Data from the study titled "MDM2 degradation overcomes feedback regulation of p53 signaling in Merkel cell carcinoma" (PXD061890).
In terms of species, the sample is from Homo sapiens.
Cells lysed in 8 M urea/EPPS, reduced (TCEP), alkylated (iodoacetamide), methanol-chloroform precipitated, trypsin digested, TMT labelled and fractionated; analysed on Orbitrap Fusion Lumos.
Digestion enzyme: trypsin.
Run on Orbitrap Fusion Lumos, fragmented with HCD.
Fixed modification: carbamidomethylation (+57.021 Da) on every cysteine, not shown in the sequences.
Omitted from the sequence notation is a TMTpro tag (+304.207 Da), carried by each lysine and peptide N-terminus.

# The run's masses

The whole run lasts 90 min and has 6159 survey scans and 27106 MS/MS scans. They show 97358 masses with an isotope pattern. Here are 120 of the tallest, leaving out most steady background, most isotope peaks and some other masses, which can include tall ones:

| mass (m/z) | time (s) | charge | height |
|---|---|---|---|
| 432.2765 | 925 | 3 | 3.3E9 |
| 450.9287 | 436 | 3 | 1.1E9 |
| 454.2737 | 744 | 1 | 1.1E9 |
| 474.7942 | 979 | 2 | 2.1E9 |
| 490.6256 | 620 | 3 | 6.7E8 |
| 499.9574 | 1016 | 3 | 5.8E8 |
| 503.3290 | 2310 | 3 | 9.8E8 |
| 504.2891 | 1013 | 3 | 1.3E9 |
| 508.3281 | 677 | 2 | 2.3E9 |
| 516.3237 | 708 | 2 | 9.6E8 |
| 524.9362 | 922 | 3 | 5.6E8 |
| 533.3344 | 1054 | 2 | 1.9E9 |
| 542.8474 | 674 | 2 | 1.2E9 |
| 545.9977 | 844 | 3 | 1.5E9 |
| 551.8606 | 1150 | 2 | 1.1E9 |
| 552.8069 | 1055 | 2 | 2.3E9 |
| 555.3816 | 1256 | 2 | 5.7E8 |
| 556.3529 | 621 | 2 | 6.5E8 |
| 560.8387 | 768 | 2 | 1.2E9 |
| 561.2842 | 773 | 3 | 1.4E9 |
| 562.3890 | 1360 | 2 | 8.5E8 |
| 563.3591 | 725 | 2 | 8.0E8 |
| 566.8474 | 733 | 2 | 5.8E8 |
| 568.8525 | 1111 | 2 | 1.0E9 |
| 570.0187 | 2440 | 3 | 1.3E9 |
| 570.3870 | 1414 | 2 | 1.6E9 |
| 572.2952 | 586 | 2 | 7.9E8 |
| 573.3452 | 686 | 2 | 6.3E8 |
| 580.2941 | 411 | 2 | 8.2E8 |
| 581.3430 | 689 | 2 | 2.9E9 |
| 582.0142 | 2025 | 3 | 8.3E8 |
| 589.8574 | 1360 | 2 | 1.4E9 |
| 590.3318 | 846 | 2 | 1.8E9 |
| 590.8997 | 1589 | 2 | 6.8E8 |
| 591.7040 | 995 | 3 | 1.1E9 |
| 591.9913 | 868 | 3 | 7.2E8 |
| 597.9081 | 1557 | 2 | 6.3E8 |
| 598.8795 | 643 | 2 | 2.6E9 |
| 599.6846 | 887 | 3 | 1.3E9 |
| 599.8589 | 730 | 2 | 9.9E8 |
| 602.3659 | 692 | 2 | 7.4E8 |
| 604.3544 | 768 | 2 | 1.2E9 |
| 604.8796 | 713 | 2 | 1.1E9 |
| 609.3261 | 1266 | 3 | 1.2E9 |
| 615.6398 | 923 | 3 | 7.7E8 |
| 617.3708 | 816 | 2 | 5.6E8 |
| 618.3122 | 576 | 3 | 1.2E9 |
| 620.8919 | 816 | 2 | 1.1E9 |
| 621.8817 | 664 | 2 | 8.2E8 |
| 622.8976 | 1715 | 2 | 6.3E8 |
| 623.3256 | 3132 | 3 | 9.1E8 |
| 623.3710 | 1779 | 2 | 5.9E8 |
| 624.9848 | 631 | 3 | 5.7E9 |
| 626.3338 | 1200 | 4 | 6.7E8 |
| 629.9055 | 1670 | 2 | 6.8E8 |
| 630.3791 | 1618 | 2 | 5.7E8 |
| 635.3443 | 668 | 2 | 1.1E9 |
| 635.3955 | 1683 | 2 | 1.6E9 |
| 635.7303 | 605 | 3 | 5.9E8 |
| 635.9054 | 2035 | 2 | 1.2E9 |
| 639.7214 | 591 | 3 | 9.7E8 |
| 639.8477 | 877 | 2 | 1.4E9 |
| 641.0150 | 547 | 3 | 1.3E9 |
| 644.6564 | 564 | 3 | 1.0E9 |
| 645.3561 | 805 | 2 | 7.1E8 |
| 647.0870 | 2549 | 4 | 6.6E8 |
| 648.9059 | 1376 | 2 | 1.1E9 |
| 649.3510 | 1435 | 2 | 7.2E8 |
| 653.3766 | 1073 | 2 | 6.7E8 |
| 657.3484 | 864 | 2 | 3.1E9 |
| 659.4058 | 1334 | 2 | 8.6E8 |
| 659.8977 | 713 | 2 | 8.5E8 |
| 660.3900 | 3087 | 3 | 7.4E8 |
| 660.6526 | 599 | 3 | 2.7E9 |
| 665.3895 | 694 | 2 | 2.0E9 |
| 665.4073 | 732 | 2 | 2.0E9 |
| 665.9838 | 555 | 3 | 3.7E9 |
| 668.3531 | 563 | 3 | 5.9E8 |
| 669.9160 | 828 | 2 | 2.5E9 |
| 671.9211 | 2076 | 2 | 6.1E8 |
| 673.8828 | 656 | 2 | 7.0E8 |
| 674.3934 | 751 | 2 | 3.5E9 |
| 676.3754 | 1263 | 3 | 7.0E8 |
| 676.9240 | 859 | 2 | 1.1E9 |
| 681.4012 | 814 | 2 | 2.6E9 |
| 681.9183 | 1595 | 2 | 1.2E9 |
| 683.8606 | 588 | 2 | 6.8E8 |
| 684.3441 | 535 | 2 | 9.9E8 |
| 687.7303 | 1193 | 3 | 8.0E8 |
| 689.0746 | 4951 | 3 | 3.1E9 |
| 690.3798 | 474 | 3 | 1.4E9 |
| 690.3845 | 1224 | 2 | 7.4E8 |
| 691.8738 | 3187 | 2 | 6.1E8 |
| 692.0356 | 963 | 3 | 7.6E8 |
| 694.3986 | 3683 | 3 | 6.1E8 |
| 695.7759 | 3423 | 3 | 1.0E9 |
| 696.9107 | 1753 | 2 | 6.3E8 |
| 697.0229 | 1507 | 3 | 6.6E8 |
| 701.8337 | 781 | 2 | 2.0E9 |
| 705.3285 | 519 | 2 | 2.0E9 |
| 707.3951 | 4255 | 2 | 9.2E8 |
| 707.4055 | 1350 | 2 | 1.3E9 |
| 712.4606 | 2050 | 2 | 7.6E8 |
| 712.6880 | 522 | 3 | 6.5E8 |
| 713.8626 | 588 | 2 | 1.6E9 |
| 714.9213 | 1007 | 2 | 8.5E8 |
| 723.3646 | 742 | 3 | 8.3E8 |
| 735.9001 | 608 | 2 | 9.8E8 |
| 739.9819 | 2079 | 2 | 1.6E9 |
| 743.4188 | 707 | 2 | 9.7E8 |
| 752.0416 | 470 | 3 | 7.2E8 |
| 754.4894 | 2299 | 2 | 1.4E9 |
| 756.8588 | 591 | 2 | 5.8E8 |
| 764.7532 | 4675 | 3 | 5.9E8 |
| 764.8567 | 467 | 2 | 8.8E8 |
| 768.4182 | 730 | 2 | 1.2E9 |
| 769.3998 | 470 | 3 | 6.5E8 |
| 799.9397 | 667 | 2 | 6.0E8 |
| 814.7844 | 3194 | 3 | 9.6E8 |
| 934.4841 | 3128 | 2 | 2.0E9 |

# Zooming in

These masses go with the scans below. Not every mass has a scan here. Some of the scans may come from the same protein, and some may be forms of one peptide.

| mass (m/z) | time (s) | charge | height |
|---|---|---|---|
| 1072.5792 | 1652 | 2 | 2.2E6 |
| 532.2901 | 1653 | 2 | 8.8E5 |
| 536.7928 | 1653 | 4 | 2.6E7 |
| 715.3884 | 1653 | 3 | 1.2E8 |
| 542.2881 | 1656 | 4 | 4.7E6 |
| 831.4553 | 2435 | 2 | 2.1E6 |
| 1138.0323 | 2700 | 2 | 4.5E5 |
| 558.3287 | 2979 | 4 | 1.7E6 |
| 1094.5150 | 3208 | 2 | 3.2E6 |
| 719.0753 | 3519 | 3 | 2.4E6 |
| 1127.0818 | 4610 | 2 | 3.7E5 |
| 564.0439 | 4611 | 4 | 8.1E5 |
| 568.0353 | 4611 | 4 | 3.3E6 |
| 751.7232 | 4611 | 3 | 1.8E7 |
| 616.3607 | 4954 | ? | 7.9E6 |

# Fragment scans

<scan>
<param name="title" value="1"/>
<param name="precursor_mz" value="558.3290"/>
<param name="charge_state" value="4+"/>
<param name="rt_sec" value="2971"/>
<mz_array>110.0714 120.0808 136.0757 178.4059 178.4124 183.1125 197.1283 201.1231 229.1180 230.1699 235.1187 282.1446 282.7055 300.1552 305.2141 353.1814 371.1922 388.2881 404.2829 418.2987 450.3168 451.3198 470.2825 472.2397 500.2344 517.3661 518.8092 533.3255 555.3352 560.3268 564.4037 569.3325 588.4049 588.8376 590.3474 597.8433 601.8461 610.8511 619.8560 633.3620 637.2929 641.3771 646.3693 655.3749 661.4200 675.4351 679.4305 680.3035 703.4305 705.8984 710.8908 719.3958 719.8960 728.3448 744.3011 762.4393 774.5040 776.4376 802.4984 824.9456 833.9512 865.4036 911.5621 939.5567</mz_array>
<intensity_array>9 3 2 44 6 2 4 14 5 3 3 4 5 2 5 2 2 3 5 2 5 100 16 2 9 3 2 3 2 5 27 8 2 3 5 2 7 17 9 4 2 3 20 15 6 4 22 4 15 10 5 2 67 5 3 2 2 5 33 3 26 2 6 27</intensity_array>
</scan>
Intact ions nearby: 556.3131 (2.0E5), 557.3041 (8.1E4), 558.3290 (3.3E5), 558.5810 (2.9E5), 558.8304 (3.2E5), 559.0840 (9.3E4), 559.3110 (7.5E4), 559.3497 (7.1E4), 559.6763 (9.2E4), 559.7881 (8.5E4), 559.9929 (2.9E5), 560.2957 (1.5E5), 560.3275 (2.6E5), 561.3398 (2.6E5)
Explained peaks: y1 451.32 | b11++ 719.90 | b5 802.50 | b6 939.56 | y2 564.40 | b13++ 833.95 | y3 679.43 | y9++ 646.37 | b9-H2O++ 610.85 | b6++ 470.28 | b4 703.43 | b10++ 655.37 | ID-CO internal 201.12 | y10-H2O++ 705.90 | b9++ 619.86 | imm. H 110.07 | PTTAE internal 500.23 | b8++ 569.33 | y3-H2O 661.42 | a6 911.56 | ID internal 229.12 | whole tag 305.21 | b12++ 776.44 | b11-H2O++ 710.89 | b1 404.28 | b3 590.35 | b8-H2O++ 560.33 | y2++ 282.71 | EGI-H2O internal 282.14 | a4 675.44 | b2 533.33 | b13-H2O++ 824.95 | HP internal 235.12 | y8-H2O++ 588.84 | PTTA internal 371.19 | y8++ 597.84 | y4-H2O 774.50 | b7++ 518.81 | EGI internal 300.16
Interpretation: VEGIVHPTTAEIDLK
Confidence: 0.99
Source protein: Core histone macro-H2A.2 (MACROH2A2, Q9P0M6)

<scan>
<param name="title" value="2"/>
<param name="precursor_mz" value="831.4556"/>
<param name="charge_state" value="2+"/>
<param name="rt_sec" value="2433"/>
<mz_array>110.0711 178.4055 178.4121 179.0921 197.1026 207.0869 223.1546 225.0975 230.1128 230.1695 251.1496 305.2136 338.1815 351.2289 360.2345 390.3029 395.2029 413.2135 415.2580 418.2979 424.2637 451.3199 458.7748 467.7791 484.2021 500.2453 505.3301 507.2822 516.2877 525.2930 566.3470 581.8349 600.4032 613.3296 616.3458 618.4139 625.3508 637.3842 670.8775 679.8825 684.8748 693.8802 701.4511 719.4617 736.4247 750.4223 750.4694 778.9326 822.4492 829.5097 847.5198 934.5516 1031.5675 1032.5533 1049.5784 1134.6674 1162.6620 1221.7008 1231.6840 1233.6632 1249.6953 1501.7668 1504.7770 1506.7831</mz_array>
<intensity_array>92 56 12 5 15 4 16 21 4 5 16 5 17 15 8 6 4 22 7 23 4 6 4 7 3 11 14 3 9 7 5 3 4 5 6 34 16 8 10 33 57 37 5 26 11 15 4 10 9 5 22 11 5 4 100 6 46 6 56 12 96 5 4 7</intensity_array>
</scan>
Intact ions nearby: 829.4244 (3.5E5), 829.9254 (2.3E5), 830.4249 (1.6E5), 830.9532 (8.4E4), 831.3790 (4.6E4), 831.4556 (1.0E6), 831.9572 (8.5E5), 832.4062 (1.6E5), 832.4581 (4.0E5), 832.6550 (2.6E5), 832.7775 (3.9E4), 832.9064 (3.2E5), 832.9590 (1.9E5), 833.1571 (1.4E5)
Explained peaks: b7 1049.58 | b9 1249.70 | imm. H 110.07 | b10-H2O++ 684.87 | b9-H2O 1231.68 | b8 1162.66 | b10++ 693.88 | b3 618.41 | b4 719.46 | b1 418.30 | b5 847.52 | y4 413.21 | SH internal 225.10 | ISH internal 338.18 | HI-CO internal 223.15 | HI internal 251.15 | b11++ 750.42 | SH-CO internal 197.10 | b2 505.33 | b6 934.55 | y5 500.25 | b12++ 778.93 | prec-H2O++ 822.45 | a9 1221.70 | a1 390.30 | a8 1134.67 | b4-H2O 701.45 | b5-H2O 829.51 | whole tag 305.21 | b7-H2O 1031.57 | y6 613.33 | b3-H2O 600.40 | SH-H2O internal 207.09 | TQ internal 230.11 | y4-H2O 395.20 | b7-NH3 1032.55
Interpretation: LSLTQSDISHIGS
Confidence: 0.99
Source protein: Core histone macro-H2A.2 (MACROH2A2, Q9P0M6)

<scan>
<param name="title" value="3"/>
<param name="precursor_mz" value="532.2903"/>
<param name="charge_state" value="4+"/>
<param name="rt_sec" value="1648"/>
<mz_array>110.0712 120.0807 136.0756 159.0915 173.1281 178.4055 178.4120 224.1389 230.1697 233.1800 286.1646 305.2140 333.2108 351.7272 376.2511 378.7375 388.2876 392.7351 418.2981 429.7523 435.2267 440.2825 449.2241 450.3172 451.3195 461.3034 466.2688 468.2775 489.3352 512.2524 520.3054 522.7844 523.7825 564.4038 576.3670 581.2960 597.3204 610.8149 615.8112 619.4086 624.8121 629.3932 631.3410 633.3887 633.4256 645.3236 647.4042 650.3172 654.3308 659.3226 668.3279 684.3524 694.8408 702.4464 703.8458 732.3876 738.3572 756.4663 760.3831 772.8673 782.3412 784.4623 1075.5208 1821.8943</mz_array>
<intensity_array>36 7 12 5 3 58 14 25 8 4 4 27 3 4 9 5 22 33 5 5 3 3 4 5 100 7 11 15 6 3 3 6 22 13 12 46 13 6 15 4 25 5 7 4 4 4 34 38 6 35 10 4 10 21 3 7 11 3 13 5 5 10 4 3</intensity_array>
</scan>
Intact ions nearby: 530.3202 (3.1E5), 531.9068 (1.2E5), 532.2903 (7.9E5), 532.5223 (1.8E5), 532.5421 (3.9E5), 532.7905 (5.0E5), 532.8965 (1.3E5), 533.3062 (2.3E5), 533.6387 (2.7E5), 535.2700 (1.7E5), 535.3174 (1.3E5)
Explained peaks: y1 451.32 | b8++ 581.30 | imm. H 110.07 | b10-H2O++ 659.32 | b4 647.40 | b5++ 392.74 | whole tag 305.21 | b9++ 624.81 | b7++ 523.78 | y4-H2O 702.45 | b9-H2O++ 615.81 | y2 564.40 | b3 576.37 | b12-H2O++ 738.36 | b6++ 466.27 | b10++ 668.33 | b11-H2O++ 694.84 | b5 784.46 | b1 376.25 | imm. F 120.08 | b2 489.34 | b4-H2O 629.39 | b13-H2O++ 772.87 | y3 633.43 | y4-H2O++ 351.73 | a4 619.41 | b11++ 703.85 | a5 756.47
Interpretation: AISAHFDDSSASS[Dehydrated]LK
Confidence: 0.40
Other candidates: AISAHFDDSSAS[Dehydrated]SLK (0.35); AISAHFDDSS[Dehydrated]ASSLK (0.10); another sequence or form (0.15)
The fragments leave the site open.
Source protein: Core histone macro-H2A.2 (MACROH2A2, Q9P0M6)

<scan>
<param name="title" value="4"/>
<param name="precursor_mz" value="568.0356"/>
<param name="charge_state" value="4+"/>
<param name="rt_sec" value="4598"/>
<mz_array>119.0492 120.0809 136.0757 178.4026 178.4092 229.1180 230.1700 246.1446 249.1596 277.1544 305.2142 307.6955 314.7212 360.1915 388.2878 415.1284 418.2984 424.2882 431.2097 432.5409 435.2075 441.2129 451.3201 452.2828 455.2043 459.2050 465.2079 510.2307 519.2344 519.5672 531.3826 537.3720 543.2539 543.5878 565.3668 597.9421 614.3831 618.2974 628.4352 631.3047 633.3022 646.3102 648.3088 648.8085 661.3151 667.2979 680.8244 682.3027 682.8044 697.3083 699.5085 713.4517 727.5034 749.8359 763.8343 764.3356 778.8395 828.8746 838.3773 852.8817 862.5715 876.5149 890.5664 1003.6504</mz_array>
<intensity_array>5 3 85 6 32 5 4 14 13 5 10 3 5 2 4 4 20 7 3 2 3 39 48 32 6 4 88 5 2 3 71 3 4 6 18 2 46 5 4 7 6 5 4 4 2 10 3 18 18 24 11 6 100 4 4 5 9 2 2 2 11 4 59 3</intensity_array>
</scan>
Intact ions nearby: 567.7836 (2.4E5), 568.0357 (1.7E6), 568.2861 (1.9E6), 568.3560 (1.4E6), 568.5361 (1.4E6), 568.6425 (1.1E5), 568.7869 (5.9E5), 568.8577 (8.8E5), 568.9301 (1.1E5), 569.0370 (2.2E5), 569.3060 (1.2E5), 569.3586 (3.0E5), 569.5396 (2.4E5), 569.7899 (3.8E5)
Explained peaks: imm. Y 136.08 | y1 451.32 | y2 614.38 | b1 452.28 | b2 565.37 | whole tag 305.21 | a1 424.29 | y3 713.45 | y4 876.51 | y8++ 680.82 | imm. F 120.08 | y2++ 307.70 | a2 537.37 | y11++ 852.88
Interpretation: FIPCSPFSDYVYK + a calcium ion in place of two protons (+37.947 Da) (site open)
Confidence: 0.90
Source protein: Dihydropyrimidinase-related protein 3 (DPYSL3, Q14195)

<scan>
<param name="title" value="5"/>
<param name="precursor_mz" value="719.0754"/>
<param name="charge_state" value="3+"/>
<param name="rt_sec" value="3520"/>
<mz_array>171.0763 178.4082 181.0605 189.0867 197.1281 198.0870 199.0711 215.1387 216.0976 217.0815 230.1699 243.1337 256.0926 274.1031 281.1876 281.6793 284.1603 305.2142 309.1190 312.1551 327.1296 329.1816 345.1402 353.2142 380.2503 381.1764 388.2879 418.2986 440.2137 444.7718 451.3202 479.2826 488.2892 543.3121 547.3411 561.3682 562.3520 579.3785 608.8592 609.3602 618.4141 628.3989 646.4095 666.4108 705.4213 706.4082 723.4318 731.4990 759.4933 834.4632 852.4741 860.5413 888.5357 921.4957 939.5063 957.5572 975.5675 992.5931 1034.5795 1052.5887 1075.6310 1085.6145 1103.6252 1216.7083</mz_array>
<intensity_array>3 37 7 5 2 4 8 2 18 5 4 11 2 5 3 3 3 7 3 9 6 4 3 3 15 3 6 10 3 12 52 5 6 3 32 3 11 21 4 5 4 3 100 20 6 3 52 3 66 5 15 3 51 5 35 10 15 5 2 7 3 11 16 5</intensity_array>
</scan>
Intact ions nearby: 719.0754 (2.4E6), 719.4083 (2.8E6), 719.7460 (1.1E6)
Explained peaks: b3 646.41 | b4 759.49 | y4 723.43 | y1 451.32 | b5 888.54 | y6 939.51 | b2 547.34 | y2 579.38 | y3 666.41 | SQ internal 216.10 | b7 1103.63 | b6 975.57 | y5 852.47 | b7-H2O 1085.61 | LE internal 243.13 | y2-NH3 562.35 | b1 418.30 | b6-H2O 957.56 | ES-H2O internal 199.07 | y7 1052.59 | whole tag 305.21 | ESQ-H2O internal 327.13 | y4-H2O 705.42 | y5-H2O 834.46 | y6-H2O 921.50 | ES internal 217.08 | b8 1216.71 | ES-CO internal 189.09 | SEG internal 274.10 | a3 618.41 | SQ-H2O internal 198.09 | SQL internal 329.18 | ESQ internal 345.14 | a5 860.54 | y2-H2O 561.37 | y4-H2O++ 353.21 | y4-NH3 706.41 | a4 731.50 | a7 1075.63 | y2-NH3++ 281.68 | b3-H2O 628.40 | LE-CO internal 215.14 | y7-H2O 1034.58 | SEG-H2O internal 256.09
Interpretation: LEVLESQLSEGSQK
Confidence: 0.99
Source protein: Meiotic nuclear division protein 1 homolog (MND1, Q9BWT6)

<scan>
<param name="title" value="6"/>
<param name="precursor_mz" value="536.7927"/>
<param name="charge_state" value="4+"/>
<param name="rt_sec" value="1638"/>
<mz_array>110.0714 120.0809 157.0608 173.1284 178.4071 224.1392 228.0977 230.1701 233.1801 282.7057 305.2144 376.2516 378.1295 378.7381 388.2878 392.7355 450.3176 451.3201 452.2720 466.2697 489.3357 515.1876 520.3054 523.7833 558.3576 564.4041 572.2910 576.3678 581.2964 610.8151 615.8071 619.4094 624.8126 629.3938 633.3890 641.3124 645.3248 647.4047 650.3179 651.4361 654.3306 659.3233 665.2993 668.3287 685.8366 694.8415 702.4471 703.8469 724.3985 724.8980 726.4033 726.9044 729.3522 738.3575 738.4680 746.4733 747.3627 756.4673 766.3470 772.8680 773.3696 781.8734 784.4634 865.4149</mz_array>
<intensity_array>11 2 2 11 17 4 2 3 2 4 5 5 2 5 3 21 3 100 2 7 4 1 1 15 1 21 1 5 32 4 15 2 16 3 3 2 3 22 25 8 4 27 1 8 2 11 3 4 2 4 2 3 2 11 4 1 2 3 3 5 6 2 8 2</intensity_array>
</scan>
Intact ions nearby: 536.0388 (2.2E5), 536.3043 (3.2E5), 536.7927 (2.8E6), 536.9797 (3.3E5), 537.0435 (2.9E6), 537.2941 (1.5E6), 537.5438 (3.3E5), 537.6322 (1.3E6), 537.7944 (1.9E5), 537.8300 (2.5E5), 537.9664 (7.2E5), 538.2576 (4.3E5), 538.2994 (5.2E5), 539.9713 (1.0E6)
Explained peaks: y1 451.32 | b8++ 581.30 | b10-H2O++ 659.32 | b4 647.40 | b5++ 392.74 | y2 564.40 | b9++ 624.81 | b7++ 523.78 | b9-H2O++ 615.81 | b11-H2O++ 694.84 | b12-H2O++ 738.36 | imm. H 110.07 | y3 651.44 | b5 784.46 | b10++ 668.33 | b6++ 466.27 | b3 576.37 | b1 376.25 | whole tag 305.21 | b2 489.34 | b11++ 703.85 | y2++ 282.71 | y4 738.47 | b4-H2O 629.39 | a5 756.47 | b13-H2O++ 781.87 | imm. F 120.08 | a4 619.41 | b12++ 747.36 | FDD internal 378.13 | b8-H2O++ 572.29 | HFDD internal 515.19 | b3-H2O 558.36
Interpretation: AISAHFDDSSASSLK
Confidence: 0.99
Source protein: Core histone macro-H2A.2 (MACROH2A2, Q9P0M6)

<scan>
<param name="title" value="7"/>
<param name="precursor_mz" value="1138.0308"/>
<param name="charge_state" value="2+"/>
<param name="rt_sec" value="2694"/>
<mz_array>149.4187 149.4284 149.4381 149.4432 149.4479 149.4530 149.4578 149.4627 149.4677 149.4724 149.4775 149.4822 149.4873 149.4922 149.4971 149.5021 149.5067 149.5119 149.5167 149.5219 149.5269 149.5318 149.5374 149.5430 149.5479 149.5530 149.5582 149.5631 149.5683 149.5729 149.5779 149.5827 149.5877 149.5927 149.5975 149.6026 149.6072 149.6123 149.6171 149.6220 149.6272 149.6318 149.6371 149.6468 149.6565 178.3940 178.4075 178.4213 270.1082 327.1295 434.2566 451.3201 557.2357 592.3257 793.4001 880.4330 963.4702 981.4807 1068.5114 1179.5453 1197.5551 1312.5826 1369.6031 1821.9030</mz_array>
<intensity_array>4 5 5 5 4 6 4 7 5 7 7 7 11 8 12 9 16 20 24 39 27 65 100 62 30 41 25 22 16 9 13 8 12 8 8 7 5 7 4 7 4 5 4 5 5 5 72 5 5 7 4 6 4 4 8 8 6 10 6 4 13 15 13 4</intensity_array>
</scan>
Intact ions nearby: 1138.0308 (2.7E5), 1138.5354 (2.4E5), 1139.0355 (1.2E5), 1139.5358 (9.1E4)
Explained peaks: b10 1312.58 | b11 1369.60 | b9 1197.56 | b7 981.48 | b6 880.43 | b5 793.40 | b8 1068.51 | y10 963.47 | b3 592.33 | b1 434.26 | b9-H2O 1179.55
Interpretation: EGTSNSTSEDGPGDGFTILS
Confidence: 0.90
Source protein: Core histone macro-H2A.2 (MACROH2A2, Q9P0M6)

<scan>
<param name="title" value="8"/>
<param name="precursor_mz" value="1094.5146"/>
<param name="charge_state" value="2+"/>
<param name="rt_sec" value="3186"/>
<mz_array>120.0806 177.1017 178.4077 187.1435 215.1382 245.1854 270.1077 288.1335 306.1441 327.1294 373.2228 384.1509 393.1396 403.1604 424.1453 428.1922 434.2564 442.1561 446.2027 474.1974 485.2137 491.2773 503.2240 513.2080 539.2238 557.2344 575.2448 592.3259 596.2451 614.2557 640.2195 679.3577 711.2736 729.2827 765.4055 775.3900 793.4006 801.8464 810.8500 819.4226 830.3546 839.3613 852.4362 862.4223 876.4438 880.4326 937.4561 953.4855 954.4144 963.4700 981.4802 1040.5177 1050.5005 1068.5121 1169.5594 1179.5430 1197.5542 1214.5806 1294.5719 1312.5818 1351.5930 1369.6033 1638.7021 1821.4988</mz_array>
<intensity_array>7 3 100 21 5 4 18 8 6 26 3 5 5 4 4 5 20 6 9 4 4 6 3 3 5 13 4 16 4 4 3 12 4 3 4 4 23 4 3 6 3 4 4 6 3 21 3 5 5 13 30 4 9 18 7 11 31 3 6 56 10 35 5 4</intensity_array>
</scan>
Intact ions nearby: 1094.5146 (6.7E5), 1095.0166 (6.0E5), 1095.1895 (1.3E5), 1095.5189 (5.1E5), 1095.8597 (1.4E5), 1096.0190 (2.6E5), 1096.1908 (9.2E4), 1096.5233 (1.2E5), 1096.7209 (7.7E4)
Against scan 7, this peptide measures about 87.03 Da lighter. Recurring here: scan 7's b3, b5, b6, b7, b8, b9, b10 and b11. Moved by the same mass: that scan's y10 to 876.44 (y9 here).
Explained peaks: b10 1312.58 | b11 1369.60 | b9 1197.55 | b7 981.48 | DGPG internal 327.13 | b5 793.40 | b6 880.43 | TI-CO internal 187.14 | b1 434.26 | b8 1068.51 | DGP internal 270.11 | b3 592.33 | b7-H2O 963.47 | b4 679.36 | b9-H2O 1179.54 | b11-H2O 1351.59 | b8-H2O 1050.50 | GFT-H2O internal 288.13 | imm. F 120.08 | a9 1169.56 | b6-H2O 862.42 | b2 491.28 | b10-H2O 1294.57 | y8 819.42 | GFT internal 306.14 | a7 953.49 | b14 1638.70 | TI internal 215.14 | b5-H2O 775.39 | a8 1040.52 | a6 852.44 | PGDGF internal 474.20 | y2 245.19 | a5 765.41 | PGDGFT internal 575.24 | y9 876.44
Interpretation: EGTSNSTSEDGPGDGFTIL
Confidence: 0.99
Source protein: Core histone macro-H2A.2 (MACROH2A2, Q9P0M6)

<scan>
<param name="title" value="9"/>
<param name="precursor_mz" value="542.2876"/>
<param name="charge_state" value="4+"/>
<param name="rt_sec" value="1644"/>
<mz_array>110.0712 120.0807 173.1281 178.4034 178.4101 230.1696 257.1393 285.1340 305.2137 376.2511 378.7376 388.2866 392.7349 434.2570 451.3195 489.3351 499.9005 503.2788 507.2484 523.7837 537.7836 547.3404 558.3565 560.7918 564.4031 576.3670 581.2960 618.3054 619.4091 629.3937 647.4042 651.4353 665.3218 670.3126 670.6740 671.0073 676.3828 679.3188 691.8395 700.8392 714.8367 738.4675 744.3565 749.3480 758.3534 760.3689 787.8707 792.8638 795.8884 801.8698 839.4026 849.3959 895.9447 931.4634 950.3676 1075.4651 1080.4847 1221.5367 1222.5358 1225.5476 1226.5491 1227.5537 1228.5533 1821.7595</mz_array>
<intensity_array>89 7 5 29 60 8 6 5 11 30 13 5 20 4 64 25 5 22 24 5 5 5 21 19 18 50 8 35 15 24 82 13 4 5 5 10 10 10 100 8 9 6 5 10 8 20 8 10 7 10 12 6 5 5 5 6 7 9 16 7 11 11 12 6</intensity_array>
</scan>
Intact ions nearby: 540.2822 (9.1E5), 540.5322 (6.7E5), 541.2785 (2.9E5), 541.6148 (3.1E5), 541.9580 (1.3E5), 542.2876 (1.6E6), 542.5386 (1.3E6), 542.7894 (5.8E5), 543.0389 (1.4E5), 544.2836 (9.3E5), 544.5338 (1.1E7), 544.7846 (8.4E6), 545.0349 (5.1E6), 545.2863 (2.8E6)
Explained peaks: no assignments
Interpretation: no peptide assigned

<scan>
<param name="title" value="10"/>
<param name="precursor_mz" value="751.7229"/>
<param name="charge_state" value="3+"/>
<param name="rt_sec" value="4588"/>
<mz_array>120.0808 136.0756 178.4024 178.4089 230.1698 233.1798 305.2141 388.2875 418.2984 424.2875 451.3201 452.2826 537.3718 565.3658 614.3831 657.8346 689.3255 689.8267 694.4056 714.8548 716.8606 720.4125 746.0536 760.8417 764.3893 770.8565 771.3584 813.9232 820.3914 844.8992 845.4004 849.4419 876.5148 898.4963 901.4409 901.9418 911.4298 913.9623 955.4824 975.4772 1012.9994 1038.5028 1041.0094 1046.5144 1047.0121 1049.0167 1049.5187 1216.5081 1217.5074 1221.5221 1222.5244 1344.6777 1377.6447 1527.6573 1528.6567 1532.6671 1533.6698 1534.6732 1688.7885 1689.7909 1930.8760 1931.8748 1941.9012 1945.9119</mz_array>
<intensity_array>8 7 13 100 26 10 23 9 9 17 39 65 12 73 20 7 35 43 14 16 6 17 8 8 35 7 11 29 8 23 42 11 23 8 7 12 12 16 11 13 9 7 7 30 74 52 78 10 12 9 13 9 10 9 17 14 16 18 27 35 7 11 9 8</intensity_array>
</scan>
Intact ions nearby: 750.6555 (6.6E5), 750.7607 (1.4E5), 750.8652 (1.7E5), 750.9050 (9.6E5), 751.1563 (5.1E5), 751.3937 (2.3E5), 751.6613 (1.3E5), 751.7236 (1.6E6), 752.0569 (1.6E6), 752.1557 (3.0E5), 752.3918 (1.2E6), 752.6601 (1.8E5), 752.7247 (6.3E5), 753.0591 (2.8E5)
Compared with scan 4, this peptide measures about 15.97 Da lighter. Shared peaks include scan 4's b1, b2, y1, y2 and y4. Shifted by that mass, divided by the ion's charge: that scan's y11++ to 844.90.
Explained peaks: b2 565.37 | b1 452.28 | y11++ 13C 845.40 | y1 451.32 | y11 13C 1689.79 | y11 1688.79 | y11++ 844.90 | y4 876.51 | whole tag 305.21 | y2 614.38 | a1 424.29 | y12++ 13C 901.94 | a2 537.37 | b9 1377.64 | y8 1344.68 | imm. F 120.08 | prec-NH3+++ 746.05 | y12++ 901.44 | imm. Y 136.08
Interpretation: FIPCSPFSDYVYK plus a sodium ion in place of a proton (+21.982 Da), site not determined
Confidence: 0.90
Source protein: Dihydropyrimidinase-related protein 3 (DPYSL3, Q14195)

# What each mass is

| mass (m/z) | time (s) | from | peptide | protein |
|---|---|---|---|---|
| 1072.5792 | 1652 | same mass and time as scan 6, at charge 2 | AISAHFDDSSASSLK | MACROH2A2 |
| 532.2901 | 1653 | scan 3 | AISAHFDDSSASS[Dehydrated]LK (site uncertain) | MACROH2A2 |
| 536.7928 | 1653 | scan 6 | AISAHFDDSSASSLK | MACROH2A2 |
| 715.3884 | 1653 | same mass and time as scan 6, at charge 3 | AISAHFDDSSASSLK | MACROH2A2 |
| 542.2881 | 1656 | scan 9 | unassigned | - |
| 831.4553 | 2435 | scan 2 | LSLTQSDISHIGS | MACROH2A2 |
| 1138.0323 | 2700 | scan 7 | EGTSNSTSEDGPGDGFTILS | MACROH2A2 |
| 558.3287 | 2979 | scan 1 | VEGIVHPTTAEIDLK | MACROH2A2 |
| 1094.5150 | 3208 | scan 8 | EGTSNSTSEDGPGDGFTIL | MACROH2A2 |
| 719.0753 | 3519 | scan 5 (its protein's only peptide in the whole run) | LEVLESQLSEGSQK | MND1 (rests on one peptide) |
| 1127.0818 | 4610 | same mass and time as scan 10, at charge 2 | FIPCSPFSDYVYK plus a sodium ion in place of a proton (+21.982 Da), site not determined | DPYSL3 |
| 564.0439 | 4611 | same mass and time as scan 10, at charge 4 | FIPCSPFSDYVYK plus a sodium ion in place of a proton (+21.982 Da), site not determined | DPYSL3 |
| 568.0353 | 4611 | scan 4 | FIPCSPFSDYVYK + a calcium ion in place of two protons (+37.947 Da) (site open) | DPYSL3 |
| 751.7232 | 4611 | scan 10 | FIPCSPFSDYVYK and a sodium ion in place of a proton (+21.982 Da), position not fixed by the fragments | DPYSL3 |
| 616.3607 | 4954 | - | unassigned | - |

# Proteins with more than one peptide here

- Scans 1, 2, 3, 6, 7 and 8: 5 peptides of Core histone macro-H2A.2 (MACROH2A2, Q9P0M6). These scans cover residues 168-187, 197-209, 212-226 and 333-347 of its 372 residues.